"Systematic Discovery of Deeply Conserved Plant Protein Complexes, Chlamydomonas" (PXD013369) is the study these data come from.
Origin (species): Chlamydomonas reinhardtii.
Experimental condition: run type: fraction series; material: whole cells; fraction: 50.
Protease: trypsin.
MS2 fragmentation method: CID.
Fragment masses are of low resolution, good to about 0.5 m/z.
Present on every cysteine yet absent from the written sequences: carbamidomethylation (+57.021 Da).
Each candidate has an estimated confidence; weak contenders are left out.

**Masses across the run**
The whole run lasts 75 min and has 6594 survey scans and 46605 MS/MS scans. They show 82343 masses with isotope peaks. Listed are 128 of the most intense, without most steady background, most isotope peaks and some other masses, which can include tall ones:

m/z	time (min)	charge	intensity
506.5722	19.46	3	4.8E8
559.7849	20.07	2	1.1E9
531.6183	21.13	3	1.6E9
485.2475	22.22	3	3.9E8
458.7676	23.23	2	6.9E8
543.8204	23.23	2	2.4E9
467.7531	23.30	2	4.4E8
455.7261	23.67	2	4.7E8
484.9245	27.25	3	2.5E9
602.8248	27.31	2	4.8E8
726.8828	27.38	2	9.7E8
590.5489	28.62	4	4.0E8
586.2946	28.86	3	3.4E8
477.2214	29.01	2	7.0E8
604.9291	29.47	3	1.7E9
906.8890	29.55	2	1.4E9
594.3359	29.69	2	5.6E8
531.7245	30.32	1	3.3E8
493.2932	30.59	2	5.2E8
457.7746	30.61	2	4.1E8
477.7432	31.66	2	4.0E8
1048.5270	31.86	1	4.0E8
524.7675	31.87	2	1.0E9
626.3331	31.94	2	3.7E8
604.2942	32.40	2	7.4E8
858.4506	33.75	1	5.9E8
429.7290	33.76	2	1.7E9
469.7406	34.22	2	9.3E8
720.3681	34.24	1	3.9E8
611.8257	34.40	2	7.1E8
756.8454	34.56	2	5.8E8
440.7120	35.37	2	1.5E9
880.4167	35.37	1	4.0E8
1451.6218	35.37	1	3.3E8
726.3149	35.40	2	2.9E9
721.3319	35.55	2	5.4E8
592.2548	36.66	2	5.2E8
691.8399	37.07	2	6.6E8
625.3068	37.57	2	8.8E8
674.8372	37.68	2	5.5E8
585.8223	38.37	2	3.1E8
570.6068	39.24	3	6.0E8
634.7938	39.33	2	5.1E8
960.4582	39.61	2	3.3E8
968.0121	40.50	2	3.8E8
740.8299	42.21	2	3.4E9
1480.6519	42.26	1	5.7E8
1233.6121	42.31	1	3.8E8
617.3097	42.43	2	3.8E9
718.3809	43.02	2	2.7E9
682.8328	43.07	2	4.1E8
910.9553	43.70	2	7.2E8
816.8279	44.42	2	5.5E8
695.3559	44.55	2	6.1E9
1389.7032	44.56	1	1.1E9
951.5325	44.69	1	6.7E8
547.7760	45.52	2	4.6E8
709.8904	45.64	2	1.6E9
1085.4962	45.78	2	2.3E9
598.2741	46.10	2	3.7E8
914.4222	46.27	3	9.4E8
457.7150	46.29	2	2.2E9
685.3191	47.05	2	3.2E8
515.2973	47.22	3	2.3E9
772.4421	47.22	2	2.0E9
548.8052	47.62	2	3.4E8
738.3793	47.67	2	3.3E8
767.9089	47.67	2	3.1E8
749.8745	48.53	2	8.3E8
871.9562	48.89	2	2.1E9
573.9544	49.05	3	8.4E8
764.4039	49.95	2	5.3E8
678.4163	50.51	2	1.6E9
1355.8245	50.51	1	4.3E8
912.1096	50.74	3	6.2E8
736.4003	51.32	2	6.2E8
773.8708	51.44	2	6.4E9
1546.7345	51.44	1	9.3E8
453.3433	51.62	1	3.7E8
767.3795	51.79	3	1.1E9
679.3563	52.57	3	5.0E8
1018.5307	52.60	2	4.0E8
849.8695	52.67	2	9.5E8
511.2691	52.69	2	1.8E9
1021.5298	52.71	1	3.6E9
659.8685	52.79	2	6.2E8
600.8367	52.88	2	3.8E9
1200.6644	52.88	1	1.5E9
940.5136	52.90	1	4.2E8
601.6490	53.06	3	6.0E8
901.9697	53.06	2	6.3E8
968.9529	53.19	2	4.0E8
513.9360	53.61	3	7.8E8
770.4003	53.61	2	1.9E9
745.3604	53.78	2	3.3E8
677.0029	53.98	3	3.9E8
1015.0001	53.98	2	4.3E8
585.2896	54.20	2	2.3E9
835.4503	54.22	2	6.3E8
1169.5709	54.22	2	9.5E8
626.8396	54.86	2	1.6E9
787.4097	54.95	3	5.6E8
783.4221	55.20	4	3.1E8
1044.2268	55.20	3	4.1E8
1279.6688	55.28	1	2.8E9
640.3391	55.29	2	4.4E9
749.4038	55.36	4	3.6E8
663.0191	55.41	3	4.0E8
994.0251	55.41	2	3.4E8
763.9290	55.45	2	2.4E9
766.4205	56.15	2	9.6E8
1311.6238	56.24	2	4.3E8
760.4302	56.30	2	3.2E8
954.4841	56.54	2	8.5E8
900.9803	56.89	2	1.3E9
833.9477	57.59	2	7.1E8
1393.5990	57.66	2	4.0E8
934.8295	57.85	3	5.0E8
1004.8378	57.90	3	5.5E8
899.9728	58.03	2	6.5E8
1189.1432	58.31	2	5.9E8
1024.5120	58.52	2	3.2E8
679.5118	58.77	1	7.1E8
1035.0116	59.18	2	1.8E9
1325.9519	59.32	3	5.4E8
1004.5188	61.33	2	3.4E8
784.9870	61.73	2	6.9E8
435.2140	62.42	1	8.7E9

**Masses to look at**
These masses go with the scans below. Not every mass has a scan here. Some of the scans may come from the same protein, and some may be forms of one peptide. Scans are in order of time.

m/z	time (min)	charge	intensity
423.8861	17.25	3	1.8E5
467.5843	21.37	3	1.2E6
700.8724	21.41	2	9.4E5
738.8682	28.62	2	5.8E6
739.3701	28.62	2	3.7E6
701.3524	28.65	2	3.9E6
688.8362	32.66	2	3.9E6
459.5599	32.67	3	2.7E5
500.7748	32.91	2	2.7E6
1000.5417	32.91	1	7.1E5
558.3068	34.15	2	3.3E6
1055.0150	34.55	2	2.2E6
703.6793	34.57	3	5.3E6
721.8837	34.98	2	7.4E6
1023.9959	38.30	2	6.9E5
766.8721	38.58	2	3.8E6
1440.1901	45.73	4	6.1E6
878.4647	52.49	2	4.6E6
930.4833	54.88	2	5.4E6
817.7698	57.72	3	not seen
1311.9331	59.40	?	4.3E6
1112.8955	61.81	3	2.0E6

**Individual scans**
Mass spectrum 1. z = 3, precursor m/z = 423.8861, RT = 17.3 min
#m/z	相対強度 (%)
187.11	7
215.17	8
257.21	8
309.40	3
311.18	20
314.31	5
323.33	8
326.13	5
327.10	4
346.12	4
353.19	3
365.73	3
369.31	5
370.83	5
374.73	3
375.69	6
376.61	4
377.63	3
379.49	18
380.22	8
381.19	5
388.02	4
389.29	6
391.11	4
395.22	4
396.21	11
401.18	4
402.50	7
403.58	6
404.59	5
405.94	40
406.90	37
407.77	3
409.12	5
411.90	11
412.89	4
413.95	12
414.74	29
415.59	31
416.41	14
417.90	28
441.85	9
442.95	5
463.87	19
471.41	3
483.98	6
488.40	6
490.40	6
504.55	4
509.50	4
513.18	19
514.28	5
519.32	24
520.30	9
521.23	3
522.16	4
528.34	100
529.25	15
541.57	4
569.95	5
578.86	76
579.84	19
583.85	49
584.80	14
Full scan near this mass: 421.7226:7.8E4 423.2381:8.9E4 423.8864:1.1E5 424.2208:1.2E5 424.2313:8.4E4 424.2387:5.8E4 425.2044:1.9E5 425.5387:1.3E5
Putative IDs:
* LTEVHAETVDR [likely]
From: Uncharacterized protein (CHLRE_07g336750v5, A0A2K3DKA0), if the peptide is right
Assigned peaks: 389.29: y3, 463.87: y8(2+), 528.34: y9(2+), 578.86: y10(2+), 215.17: b2, 417.90: parent-H2O(3+)

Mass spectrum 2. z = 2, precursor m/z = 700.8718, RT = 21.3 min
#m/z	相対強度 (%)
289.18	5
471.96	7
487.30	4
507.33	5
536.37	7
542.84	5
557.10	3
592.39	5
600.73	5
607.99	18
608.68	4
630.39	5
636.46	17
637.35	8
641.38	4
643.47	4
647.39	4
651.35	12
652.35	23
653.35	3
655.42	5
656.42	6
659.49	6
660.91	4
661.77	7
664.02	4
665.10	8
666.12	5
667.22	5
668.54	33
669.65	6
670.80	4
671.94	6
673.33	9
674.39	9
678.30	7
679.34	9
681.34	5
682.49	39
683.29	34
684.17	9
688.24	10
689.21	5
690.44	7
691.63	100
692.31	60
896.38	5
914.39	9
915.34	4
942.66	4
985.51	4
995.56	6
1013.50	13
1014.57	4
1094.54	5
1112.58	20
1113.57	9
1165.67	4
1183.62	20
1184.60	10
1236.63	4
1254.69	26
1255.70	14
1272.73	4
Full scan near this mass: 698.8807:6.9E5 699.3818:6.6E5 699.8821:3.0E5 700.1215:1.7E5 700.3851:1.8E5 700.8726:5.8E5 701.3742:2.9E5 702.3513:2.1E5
Putative IDs:
* EAEELRGEVVAAK [near certain]
From: Uncharacterized protein (CHLRE_07g336750v5, A0A2K3DKA0)
Assigned peaks: 289.18: y3, 487.30: y5, 673.33: y7, 942.66: y9, 471.96: y9(2+), 536.37: y10(2+), 636.46: y12(2+), 914.39: b8, 1013.50: b9, 1112.58: b10, 1183.62: b11, 1254.69: b12, 655.42: y7-H2O, 656.42: y7-NH3, 896.38: b8-H2O, 995.56: b9-H2O, 1094.54: b10-H2O, 1165.67: b11-H2O, 1236.63: b12-H2O, 985.51: a9, 691.63: parent-H2O(2+), 915.34: b8 13C, 1014.57: b9 13C, 1113.57: b10 13C, 1184.60: b11 13C, 1255.70: b12 13C

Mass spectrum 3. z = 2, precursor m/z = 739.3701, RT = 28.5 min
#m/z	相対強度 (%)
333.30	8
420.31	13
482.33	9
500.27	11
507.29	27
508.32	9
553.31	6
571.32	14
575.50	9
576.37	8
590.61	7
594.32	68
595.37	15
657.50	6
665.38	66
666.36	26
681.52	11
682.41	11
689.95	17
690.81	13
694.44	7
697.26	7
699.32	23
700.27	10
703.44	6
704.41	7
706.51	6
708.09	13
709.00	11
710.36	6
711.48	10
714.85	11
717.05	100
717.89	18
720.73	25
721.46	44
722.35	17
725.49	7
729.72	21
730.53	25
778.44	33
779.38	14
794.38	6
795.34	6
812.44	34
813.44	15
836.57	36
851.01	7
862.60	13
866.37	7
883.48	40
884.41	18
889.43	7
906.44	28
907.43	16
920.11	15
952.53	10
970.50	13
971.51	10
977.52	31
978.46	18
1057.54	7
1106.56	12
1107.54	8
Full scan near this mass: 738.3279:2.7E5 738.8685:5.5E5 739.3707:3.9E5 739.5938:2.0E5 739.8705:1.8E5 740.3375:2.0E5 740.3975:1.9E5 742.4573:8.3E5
Putative IDs:
* LADAEAQLASSSSAR as its M+1 isotope [near certain]
From: Uncharacterized protein (CHLRE_07g336750v5, A0A2K3DKA0)
Assigned peaks: 420.31: y4, 507.29: y5, 594.32: y6, 665.38: y7, 778.44: y8, 906.44: y9, 977.52: y10, 1106.56: y11, 500.27: b5, 571.32: b6, 699.32: b7, 812.44: b8, 883.48: b9, 970.50: b10, 1057.54: b11, 889.43: y9-NH3, 482.33: b5-H2O, 553.31: b6-H2O, 794.38: b8-H2O, 866.37: b9-NH3, 952.53: b10-H2O, 508.32: y5 13C, 595.37: y6 13C, 666.36: y7 13C, 700.27: b7 13C, 779.38: y8 13C, 813.44: b8 13C, 884.41: b9 13C, 907.43: y9 13C, 971.51: b10 13C, 978.46: y10 13C, 1107.54: y11 13C

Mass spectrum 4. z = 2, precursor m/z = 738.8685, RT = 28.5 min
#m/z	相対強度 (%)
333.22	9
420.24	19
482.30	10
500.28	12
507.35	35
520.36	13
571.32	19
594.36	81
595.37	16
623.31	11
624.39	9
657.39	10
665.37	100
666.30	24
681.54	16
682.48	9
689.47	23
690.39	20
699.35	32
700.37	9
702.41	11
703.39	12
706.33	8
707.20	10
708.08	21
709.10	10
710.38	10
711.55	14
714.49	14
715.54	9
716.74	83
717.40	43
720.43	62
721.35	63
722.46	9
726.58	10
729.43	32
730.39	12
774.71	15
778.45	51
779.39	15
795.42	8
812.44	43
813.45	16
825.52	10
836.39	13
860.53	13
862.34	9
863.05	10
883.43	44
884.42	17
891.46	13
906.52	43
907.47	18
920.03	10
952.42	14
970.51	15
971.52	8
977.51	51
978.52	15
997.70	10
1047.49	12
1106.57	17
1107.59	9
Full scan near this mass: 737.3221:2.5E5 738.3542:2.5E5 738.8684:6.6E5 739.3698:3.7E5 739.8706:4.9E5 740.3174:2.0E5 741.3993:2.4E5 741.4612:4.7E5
Putative IDs:
* LADAEAQLASSSSAR [near certain]
From: Uncharacterized protein (CHLRE_07g336750v5, A0A2K3DKA0)
Assigned peaks: 333.22: y3, 420.24: y4, 507.35: y5, 594.36: y6, 665.37: y7, 778.45: y8, 906.52: y9, 977.51: y10, 1106.57: y11, 500.28: b5, 571.32: b6, 699.35: b7, 812.44: b8, 883.43: b9, 970.51: b10, 482.30: b5-H2O, 795.42: b8-NH3, 952.42: b10-H2O, 729.43: parent-H2O(2+), 595.37: y6 13C, 666.30: y7 13C, 700.37: b7 13C, 779.39: y8 13C, 813.45: b8 13C, 884.42: b9 13C, 907.47: y9 13C, 971.52: b10 13C, 978.52: y10 13C, 1107.59: y11 13C

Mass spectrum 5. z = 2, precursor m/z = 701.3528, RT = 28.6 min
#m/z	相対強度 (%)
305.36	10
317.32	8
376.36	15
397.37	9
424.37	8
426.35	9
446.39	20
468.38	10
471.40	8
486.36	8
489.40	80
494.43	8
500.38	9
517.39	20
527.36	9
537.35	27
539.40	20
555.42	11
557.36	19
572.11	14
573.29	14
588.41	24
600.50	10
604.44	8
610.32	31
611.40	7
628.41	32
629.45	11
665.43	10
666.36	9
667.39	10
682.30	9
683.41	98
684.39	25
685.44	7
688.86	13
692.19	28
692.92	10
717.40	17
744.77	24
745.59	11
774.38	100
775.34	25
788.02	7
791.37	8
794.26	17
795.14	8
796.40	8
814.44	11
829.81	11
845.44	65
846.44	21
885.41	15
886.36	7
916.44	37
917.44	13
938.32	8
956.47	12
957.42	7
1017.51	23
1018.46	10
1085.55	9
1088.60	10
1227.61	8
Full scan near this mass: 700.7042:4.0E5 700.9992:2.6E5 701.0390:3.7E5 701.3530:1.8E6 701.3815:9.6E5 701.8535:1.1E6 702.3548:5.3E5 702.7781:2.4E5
Putative IDs:
* LAEATAAGEAAEAAR [near certain]
From: Uncharacterized protein (CHLRE_07g336750v5, A0A2K3DKA0)
Assigned peaks: 317.32: y3, 446.39: y4, 517.39: y5, 588.41: y6, 717.40: y7, 774.38: y8, 845.44: y9, 916.44: y10, 1017.51: y11, 1088.60: y12, 486.36: b5, 557.36: b6, 628.41: b7, 685.44: b8, 814.44: b9, 885.41: b10, 956.47: b11, 1085.55: b12, 1227.61: b14, 468.38: b5-H2O, 539.40: b6-H2O, 610.32: b7-H2O, 667.39: b8-H2O, 796.40: b9-H2O, 500.38: y5-NH3 or y11-H2O(2+), 611.40: b7-H2O 13C, 629.45: b7 13C, 775.34: y8 13C, 846.44: y9 13C, 886.36: b10 13C, 917.44: y10 13C, 957.42: b11 13C, 1018.46: y11 13C

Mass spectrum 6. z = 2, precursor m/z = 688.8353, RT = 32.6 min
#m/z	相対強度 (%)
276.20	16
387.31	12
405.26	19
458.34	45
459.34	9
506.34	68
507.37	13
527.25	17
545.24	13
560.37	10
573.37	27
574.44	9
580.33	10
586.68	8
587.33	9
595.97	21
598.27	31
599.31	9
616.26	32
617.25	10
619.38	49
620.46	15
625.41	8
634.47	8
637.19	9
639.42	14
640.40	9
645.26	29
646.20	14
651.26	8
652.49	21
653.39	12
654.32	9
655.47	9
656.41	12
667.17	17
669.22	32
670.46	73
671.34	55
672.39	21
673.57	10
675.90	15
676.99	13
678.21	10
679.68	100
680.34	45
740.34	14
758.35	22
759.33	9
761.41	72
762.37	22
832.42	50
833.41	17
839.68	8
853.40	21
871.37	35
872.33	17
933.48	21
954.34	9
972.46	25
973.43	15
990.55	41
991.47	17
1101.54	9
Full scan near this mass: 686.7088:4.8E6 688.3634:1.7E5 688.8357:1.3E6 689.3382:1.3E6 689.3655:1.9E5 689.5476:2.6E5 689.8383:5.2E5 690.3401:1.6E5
Putative IDs:
* ADAEGTAAALTETR [near certain]
From: Uncharacterized protein (CHLRE_07g336750v5, A0A2K3DKA0)
Assigned peaks: 276.20: y2, 405.26: y3, 506.34: y4, 619.38: y5, 761.41: y7, 832.42: y8, 933.48: y9, 990.55: y10, 560.37: y11(2+), 595.97: y12(2+), 545.24: b6, 616.26: b7, 758.35: b9, 871.37: b10, 972.46: b11, 1101.54: b12, 527.25: b6-H2O, 598.27: b7-H2O, 740.34: b9-H2O, 853.40: b10-H2O, 679.68: parent-H2O(2+), 507.37: y4 13C, 599.31: b7-H2O 13C, 617.25: b7 13C, 620.46: y5 13C, 759.33: b9 13C, 762.37: y7 13C, 833.41: y8 13C, 872.33: b10 13C, 973.43: b11 13C, 991.47: y10 13C

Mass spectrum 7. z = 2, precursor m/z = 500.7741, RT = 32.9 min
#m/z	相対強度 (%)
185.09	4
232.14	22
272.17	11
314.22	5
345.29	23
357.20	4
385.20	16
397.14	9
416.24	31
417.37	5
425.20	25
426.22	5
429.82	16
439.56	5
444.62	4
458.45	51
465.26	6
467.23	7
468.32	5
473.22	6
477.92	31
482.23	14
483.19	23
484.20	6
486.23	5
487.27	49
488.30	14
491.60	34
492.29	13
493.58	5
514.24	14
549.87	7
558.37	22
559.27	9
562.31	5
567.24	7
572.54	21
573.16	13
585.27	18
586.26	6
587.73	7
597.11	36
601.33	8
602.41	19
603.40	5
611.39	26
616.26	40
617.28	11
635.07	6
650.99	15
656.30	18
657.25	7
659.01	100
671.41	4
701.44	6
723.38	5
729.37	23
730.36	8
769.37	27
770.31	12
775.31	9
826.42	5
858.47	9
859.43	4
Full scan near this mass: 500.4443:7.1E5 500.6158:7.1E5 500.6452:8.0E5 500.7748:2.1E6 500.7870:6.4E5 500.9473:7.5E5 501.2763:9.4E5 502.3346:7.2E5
Putative IDs:
* AAELEAALGR [near certain]
From: Uncharacterized protein (CHLRE_07g336750v5, A0A2K3DKA0)
Assigned peaks: 232.14: y2, 345.29: y3, 416.24: y4, 487.27: y5, 616.26: y6, 729.37: y7, 858.47: y8, 429.82: y8(2+), 465.26: y9(2+), 272.17: b3, 385.20: b4, 514.24: b5, 585.27: b6, 656.30: b7, 769.37: b8, 826.42: b9, 567.24: b6-H2O, 357.20: a4, 486.23: a5, 491.60: parent-H2O(2+), 417.37: y4 13C, 488.30: y5 13C, 586.26: b6 13C, 617.28: y6 13C, 657.25: b7 13C, 730.36: y7 13C, 770.31: b8 13C, 859.43: y8 13C

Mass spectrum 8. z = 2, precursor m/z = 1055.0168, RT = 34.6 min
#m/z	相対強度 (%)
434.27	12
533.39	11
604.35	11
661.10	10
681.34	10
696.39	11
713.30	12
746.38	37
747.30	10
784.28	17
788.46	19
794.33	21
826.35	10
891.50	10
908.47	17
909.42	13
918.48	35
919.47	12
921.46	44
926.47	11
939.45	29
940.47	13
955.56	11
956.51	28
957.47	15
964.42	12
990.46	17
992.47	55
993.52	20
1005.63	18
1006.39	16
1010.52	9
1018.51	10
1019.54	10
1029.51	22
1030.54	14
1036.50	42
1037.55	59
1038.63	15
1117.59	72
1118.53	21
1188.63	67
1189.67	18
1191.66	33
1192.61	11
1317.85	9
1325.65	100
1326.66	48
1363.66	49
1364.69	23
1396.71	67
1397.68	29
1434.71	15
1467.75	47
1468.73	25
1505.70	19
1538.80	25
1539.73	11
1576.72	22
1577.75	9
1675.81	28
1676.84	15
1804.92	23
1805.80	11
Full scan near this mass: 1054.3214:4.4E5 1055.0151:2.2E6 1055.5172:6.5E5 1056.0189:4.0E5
Putative IDs:
* AQEELAAAHAAQGDAAAVESAK [near certain]
From: Uncharacterized protein (CHLRE_07g336750v5, A0A2K3DKA0)
Assigned peaks: 434.27: y4, 533.39: y5, 604.35: y6, 746.38: y8, 918.48: y10, 1117.59: y12, 1188.63: y13, 1325.65: y14, 1396.71: y15, 1467.75: y16, 1538.80: y17, 955.56: y20(2+), 713.30: b7, 784.28: b8, 921.46: b9, 992.47: b10, 1191.66: b12, 1363.66: b14, 1434.71: b15, 1505.70: b16, 1576.72: b17, 1675.81: b18, 1804.92: b19, 1029.51: y11-NH3, 696.39: b7-NH3, 964.42: a10, 747.30: y8 13C, 919.47: y10 13C, 993.52: b10 13C, 1030.54: y11-NH3 13C, 1118.53: y12 13C, 1189.67: y13 13C, 1192.61: b12 13C, 1326.66: y14 13C, 1364.69: b14 13C, 1397.68: y15 13C, 1468.73: y16 13C, 1539.73: y17 13C, 1577.75: b17 13C, 1676.84: b18 13C, 1805.80: b19 13C

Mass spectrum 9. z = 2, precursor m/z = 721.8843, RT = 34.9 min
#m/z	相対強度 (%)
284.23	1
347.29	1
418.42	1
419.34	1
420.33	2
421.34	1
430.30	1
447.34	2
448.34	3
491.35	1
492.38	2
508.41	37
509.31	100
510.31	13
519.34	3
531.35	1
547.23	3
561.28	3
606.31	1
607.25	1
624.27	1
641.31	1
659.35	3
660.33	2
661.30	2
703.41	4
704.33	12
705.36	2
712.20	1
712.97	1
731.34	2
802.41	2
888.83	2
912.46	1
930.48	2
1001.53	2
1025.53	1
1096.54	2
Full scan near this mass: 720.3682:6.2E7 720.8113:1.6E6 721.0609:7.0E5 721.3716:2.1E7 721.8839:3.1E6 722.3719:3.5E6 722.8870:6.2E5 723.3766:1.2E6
Putative IDs:
* VAAAEAQAAELATAR [very likely]
From: Uncharacterized protein (CHLRE_07g336750v5, A0A2K3DKA0)
Assigned peaks: 531.35: y5, 731.34: y7, 802.41: y8, 641.31: b7, 1025.53: b11, 1096.54: b12, 492.38: y10-H2O(2+)

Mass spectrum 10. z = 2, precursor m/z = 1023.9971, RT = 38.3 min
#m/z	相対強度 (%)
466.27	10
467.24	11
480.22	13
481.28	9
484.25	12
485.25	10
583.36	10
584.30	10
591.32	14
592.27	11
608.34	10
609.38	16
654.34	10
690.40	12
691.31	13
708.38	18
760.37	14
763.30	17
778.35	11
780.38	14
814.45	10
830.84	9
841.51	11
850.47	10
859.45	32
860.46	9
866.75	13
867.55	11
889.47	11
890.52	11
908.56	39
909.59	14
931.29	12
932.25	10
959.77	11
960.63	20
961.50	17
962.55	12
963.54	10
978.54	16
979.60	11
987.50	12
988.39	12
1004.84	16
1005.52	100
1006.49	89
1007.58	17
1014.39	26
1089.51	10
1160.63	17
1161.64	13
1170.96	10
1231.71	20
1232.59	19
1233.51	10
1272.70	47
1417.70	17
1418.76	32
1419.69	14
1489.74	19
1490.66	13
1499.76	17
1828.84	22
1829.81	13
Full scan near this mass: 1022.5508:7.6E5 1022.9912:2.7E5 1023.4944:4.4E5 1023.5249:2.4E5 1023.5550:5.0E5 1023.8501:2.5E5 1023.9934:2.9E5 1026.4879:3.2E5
Putative IDs:
* LAEATAAGEAAEAARDEAEAK as its M+2 isotope [very likely]
From: Uncharacterized protein (CHLRE_07g336750v5, A0A2K3DKA0)
Assigned peaks: 889.47: y8, 960.63: y9, 1089.51: y10, 1160.63: y11, 1231.71: y12, 1417.70: y14, 780.38: y16(2+), 866.75: y18(2+), 931.29: y19(2+), 814.45: b9, 1014.39: parent-H2O(2+), 1161.64: y11 13C

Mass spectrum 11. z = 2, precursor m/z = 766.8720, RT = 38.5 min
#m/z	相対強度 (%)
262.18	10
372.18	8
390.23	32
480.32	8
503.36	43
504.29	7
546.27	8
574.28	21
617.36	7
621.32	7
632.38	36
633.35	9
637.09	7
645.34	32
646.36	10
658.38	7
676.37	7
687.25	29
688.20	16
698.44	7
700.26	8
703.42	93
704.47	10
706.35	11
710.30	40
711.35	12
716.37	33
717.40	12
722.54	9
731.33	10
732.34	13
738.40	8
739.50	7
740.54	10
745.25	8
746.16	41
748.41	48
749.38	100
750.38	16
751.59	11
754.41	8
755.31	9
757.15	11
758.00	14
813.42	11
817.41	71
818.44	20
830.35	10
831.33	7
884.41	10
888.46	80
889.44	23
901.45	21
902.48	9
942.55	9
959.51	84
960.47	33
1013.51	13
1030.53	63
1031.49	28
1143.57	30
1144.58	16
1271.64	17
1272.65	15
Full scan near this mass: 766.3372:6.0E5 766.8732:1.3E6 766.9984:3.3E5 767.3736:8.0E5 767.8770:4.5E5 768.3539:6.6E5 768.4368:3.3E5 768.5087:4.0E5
Putative IDs:
* MEELAAANAELQSR [near certain]
From: Uncharacterized protein (CHLRE_07g336750v5, A0A2K3DKA0)
Assigned peaks: 262.18: y2, 390.23: y3, 503.36: y4, 632.38: y5, 703.42: y6, 817.41: y7, 888.46: y8, 959.51: y9, 480.32: y9(2+), 1030.53: y10, 1272.65: y12, 637.09: y12(2+), 574.28: b5, 645.34: b6, 716.37: b7, 830.35: b8, 901.45: b9, 1271.64: b12, 942.55: y9-NH3, 372.18: b3-H2O, 698.44: b7-H2O, 813.42: b8-NH3, 884.41: b9-NH3, 546.27: a5, 617.36: a6, 1013.51: b10-NH3 or y10-NH3, 1143.57: y11 or b11, 758.00: parent-H2O(2+), 504.29: y4 13C, 633.35: y5 13C, 646.36: b6 13C, 704.47: y6 13C, 717.40: b7 13C, 818.44: y7 13C, 831.33: b8 13C, 889.44: y8 13C, 902.48: b9 13C, 960.47: y9 13C, 1031.49: y10 13C

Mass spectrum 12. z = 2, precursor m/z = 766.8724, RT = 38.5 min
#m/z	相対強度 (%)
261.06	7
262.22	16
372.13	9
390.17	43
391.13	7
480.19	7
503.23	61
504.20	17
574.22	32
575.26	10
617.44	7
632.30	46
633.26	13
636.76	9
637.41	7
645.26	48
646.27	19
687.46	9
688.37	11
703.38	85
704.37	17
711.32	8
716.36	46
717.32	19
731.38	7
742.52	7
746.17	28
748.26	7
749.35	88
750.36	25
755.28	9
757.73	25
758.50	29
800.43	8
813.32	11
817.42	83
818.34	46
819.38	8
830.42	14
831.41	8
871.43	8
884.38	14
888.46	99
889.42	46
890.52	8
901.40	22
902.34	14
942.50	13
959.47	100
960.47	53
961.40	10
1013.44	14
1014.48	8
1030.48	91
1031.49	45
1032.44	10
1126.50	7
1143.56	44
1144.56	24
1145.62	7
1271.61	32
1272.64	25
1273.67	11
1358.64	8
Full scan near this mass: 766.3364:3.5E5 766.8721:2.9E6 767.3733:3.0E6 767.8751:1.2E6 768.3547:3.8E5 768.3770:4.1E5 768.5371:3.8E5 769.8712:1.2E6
Same precursor as scan 11 and at about the same time. The peaks in common include that scan's y6, y7, y8, y9, y9(2+), y10, y12 and y12(2+).
Putative IDs:
* MEELAAANAELQSR [near certain]
From: Uncharacterized protein (CHLRE_07g336750v5, A0A2K3DKA0)
Assigned peaks: 262.22: y2, 632.30: y5, 703.38: y6, 817.42: y7, 888.46: y8, 959.47: y9, 480.19: y9(2+), 1030.48: y10, 1143.56: y11, 1272.64: y12, 636.76: y12(2+), 261.06: b2, 574.22: b5, 645.26: b6, 716.36: b7, 830.42: b8, 901.40: b9, 1271.61: b12, 1358.64: b13, 800.43: y7-NH3, 871.43: y8-NH3, 942.50: y9-NH3, 372.13: b3-H2O, 813.32: b8-NH3, 884.38: b9-NH3, 1013.44: b10-NH3, 617.44: a6, 688.37: a7, 390.17: y3 or b3, 503.23: b4 or y4, 757.73: parent-H2O(2+), 575.26: b5 13C, 633.26: y5 13C, 646.27: b6 13C, 704.37: y6 13C, 717.32: b7 13C, 818.34: y7 13C, 831.41: b8 13C, 889.42: y8 13C, 902.34: b9 13C, 960.47: y9 13C, 1014.48: b10-NH3 13C, 1031.49: y10 13C, 1144.56: y11 13C, 1273.67: y12 13C

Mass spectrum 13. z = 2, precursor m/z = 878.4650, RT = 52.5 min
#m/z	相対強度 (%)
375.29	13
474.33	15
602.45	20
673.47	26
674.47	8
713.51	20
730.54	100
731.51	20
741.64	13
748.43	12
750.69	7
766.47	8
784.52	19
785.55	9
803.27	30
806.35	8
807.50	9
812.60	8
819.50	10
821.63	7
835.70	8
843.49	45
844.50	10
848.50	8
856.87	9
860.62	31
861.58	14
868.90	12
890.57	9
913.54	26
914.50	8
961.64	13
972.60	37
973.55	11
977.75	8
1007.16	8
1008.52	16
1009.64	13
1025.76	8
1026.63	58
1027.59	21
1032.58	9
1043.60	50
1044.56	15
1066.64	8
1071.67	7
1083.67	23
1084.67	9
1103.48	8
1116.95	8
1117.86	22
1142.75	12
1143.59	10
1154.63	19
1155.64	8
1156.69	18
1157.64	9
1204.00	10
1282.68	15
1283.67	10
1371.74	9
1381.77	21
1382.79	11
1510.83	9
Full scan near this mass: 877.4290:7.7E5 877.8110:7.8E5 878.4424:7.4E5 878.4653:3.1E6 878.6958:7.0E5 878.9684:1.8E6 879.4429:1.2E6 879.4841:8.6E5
Putative IDs:
* AALESQLAELGAQVEAR [near certain]
From: Uncharacterized protein (CHLRE_07g336750v5, A0A2K3DKA0)
Assigned peaks: 375.29: y3, 474.33: y4, 602.45: y5, 673.47: y6, 730.54: y7, 843.49: y8, 972.60: y9, 1043.60: y10, 1156.69: y11, 1371.74: y13, 807.50: y15(2+), 713.51: b7, 784.52: b8, 913.54: b9, 1026.63: b10, 1083.67: b11, 1154.63: b12, 1282.68: b13, 1381.77: b14, 1510.83: b15, 766.47: b8-H2O, 1008.52: b10-H2O, 1066.64: b11-NH3, 674.47: y6 13C, 731.51: y7 13C, 785.55: b8 13C, 844.50: y8 13C, 914.50: b9 13C, 973.55: y9 13C, 1027.59: b10 13C, 1044.56: y10 13C, 1084.67: b11 13C, 1155.64: b12 13C, 1157.64: y11 13C, 1283.67: b13 13C, 1382.79: b14 13C

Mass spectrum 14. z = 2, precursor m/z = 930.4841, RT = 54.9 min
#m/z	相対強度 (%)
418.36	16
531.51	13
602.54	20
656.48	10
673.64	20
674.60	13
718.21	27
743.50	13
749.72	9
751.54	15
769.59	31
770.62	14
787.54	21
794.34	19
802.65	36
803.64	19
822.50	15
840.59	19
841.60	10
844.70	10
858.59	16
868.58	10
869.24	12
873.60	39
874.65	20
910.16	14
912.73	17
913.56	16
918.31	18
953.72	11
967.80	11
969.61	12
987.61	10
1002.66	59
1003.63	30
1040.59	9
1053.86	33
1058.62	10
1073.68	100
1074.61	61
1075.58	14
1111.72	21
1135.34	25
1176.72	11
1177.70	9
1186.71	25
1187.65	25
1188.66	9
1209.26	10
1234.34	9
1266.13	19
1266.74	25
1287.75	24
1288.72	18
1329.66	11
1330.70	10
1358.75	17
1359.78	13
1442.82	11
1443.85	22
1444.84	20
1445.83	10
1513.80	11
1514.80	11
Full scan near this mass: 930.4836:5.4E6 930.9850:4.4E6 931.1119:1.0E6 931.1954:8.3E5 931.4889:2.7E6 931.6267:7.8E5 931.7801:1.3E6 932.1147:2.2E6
Putative IDs:
* VTATEATLAEAEAALAEAK [near certain]
From: Uncharacterized protein (CHLRE_07g336750v5, A0A2K3DKA0)
Assigned peaks: 418.36: y4, 531.51: y5, 602.54: y6, 673.64: y7, 802.65: y8, 873.60: y9, 1002.66: y10, 1073.68: y11, 1186.71: y12, 1287.75: y13, 1358.75: y14, 787.54: b8, 858.59: b9, 987.61: b10, 1058.62: b11, 1187.65: b12, 1329.66: b14, 1442.82: b15, 1513.80: b16, 769.59: b8-H2O, 840.59: b9-H2O, 969.61: b10-H2O, 1040.59: b11-H2O, 656.48: b7-H2O or y7-NH3, 770.62: b8-H2O 13C, 803.64: y8 13C, 841.60: b9-H2O 13C, 874.65: y9 13C, 1003.63: y10 13C, 1074.61: y11 13C, 1188.66: b12 13C, 1288.72: y13 13C, 1330.70: b14 13C, 1359.78: y14 13C, 1514.80: b16 13C

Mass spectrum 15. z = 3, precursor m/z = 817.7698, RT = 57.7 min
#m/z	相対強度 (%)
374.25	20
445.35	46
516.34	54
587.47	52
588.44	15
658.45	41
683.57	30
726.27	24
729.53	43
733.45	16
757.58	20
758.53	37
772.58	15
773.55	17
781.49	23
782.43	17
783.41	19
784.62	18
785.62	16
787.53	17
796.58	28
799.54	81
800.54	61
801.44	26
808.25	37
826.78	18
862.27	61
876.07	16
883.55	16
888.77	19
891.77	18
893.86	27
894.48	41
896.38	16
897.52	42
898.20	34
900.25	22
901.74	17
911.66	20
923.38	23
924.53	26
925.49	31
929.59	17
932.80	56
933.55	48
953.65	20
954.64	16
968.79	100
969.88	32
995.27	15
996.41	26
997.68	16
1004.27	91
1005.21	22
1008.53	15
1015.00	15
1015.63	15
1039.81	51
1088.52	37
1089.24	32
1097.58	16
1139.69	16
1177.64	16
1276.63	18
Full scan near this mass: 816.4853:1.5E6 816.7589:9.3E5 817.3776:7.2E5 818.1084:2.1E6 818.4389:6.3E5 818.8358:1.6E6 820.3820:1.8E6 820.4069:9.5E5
Putative IDs:
* AQLAAAQAAEATLQAELAAAAAAQAR [very likely]
From: Uncharacterized protein (CHLRE_07g336750v5, A0A2K3DKA0)
Assigned peaks: 374.25: y3, 445.35: y4, 516.34: y5, 587.47: y6, 658.45: y7, 729.53: y8, 800.54: y9, 796.58: b9, 925.49: b10, 1097.58: b12, 826.78: b17(2+), 862.27: b18(2+), 897.52: b19(2+), 968.79: b21(2+), 1004.27: b22(2+), 1039.81: b23(2+), 888.77: b19-H2O(2+), 995.27: b22-H2O(2+), 588.44: y6 13C, 801.44: y9 13C

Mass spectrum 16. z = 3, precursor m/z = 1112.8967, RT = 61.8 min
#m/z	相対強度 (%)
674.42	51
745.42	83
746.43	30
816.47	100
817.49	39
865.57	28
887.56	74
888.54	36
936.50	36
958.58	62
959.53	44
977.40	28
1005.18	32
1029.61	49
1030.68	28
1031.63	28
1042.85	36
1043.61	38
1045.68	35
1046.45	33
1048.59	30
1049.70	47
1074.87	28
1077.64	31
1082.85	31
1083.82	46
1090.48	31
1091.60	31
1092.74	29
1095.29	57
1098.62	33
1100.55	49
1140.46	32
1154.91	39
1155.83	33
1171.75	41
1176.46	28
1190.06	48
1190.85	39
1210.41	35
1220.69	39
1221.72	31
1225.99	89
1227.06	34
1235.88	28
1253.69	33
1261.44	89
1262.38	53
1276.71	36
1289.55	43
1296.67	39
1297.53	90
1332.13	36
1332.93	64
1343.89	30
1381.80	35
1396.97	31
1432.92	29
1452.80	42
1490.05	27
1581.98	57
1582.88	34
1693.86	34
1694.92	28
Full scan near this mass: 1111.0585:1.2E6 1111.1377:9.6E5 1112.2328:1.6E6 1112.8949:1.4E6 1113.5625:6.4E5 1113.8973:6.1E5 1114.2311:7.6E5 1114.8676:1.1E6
Putative IDs:
* ELAAVEAAQQELQAQLSADQAAAAAAAAEADALR [very likely]
From: Uncharacterized protein (CHLRE_07g336750v5, A0A2K3DKA0)
Assigned peaks: 674.42: y6, 745.42: y7, 816.47: y8, 887.56: y9, 958.58: y10, 1029.61: y11, 1100.55: y12, 1171.75: y13, 1042.85: y22(2+), 1253.69: b12, 1381.80: b13, 1452.80: b14, 1693.86: b16, 1083.82: b21(2+), 1154.91: b23(2+), 1190.06: b24(2+), 1225.99: b25(2+), 1261.44: b26(2+), 1296.67: b27(2+), 1332.13: b28(2+), 1396.97: b29(2+), 1490.05: b31(2+), 1581.98: b33(2+), 865.57: b9-H2O, 1074.87: b21-H2O(2+), 746.43: y7 13C, 817.49: y8 13C, 888.54: y9 13C, 959.53: y10 13C, 1030.68: y11 13C, 1694.92: b16 13C

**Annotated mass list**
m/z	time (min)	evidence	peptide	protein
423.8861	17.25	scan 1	LTEVHAETVDR (uncertain)	Uncharacterized protein (A0A2K3DKA0), if the peptide is right
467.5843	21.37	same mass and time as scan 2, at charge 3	EAEELRGEVVAAK	Uncharacterized protein (A0A2K3DKA0)
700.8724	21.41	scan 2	EAEELRGEVVAAK	Uncharacterized protein (A0A2K3DKA0)
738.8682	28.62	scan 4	LADAEAQLASSSSAR	Uncharacterized protein (A0A2K3DKA0)
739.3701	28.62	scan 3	LADAEAQLASSSSAR as its M+1 isotope	Uncharacterized protein (A0A2K3DKA0)
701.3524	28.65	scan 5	LAEATAAGEAAEAAR	Uncharacterized protein (A0A2K3DKA0)
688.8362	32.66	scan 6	ADAEGTAAALTETR	Uncharacterized protein (A0A2K3DKA0)
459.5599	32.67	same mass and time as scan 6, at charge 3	ADAEGTAAALTETR	Uncharacterized protein (A0A2K3DKA0)
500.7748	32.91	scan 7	AAELEAALGR	Uncharacterized protein (A0A2K3DKA0)
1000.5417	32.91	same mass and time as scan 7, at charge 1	AAELEAALGR	Uncharacterized protein (A0A2K3DKA0)
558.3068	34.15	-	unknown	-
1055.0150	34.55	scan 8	AQEELAAAHAAQGDAAAVESAK	Uncharacterized protein (A0A2K3DKA0)
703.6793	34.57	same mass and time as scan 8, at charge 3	AQEELAAAHAAQGDAAAVESAK	Uncharacterized protein (A0A2K3DKA0)
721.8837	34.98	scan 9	VAAAEAQAAELATAR	Uncharacterized protein (A0A2K3DKA0)
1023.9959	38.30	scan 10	LAEATAAGEAAEAARDEAEAK as its M+2 isotope	Uncharacterized protein (A0A2K3DKA0)
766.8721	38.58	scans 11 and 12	MEELAAANAELQSR	Uncharacterized protein (A0A2K3DKA0)
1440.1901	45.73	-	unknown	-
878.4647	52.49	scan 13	AALESQLAELGAQVEAR	Uncharacterized protein (A0A2K3DKA0)
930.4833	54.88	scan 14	VTATEATLAEAEAALAEAK	Uncharacterized protein (A0A2K3DKA0)
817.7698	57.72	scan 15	AQLAAAQAAEATLQAELAAAAAAQAR	Uncharacterized protein (A0A2K3DKA0)
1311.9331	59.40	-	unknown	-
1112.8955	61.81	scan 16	ELAAVEAAQQELQAQLSADQAAAAAAAAEADALR	Uncharacterized protein (A0A2K3DKA0)

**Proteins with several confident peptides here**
- Scans 2, 3, 4, 5, 6, 7, 8, 9, 10, 11, 12, 13, 14, 15 and 16: 13 peptides of Uncharacterized protein (CHLRE_07g336750v5, A0A2K3DKA0). These scans cover residues 1745-1758, 1768-1799, 1863-1883, 1926-1940, 1954-1968, 2022-2038, 2088-2120, 2134-2159, 2233-2266 and 2279-2291 of its 3869 residues. Scan 1 may belong here too.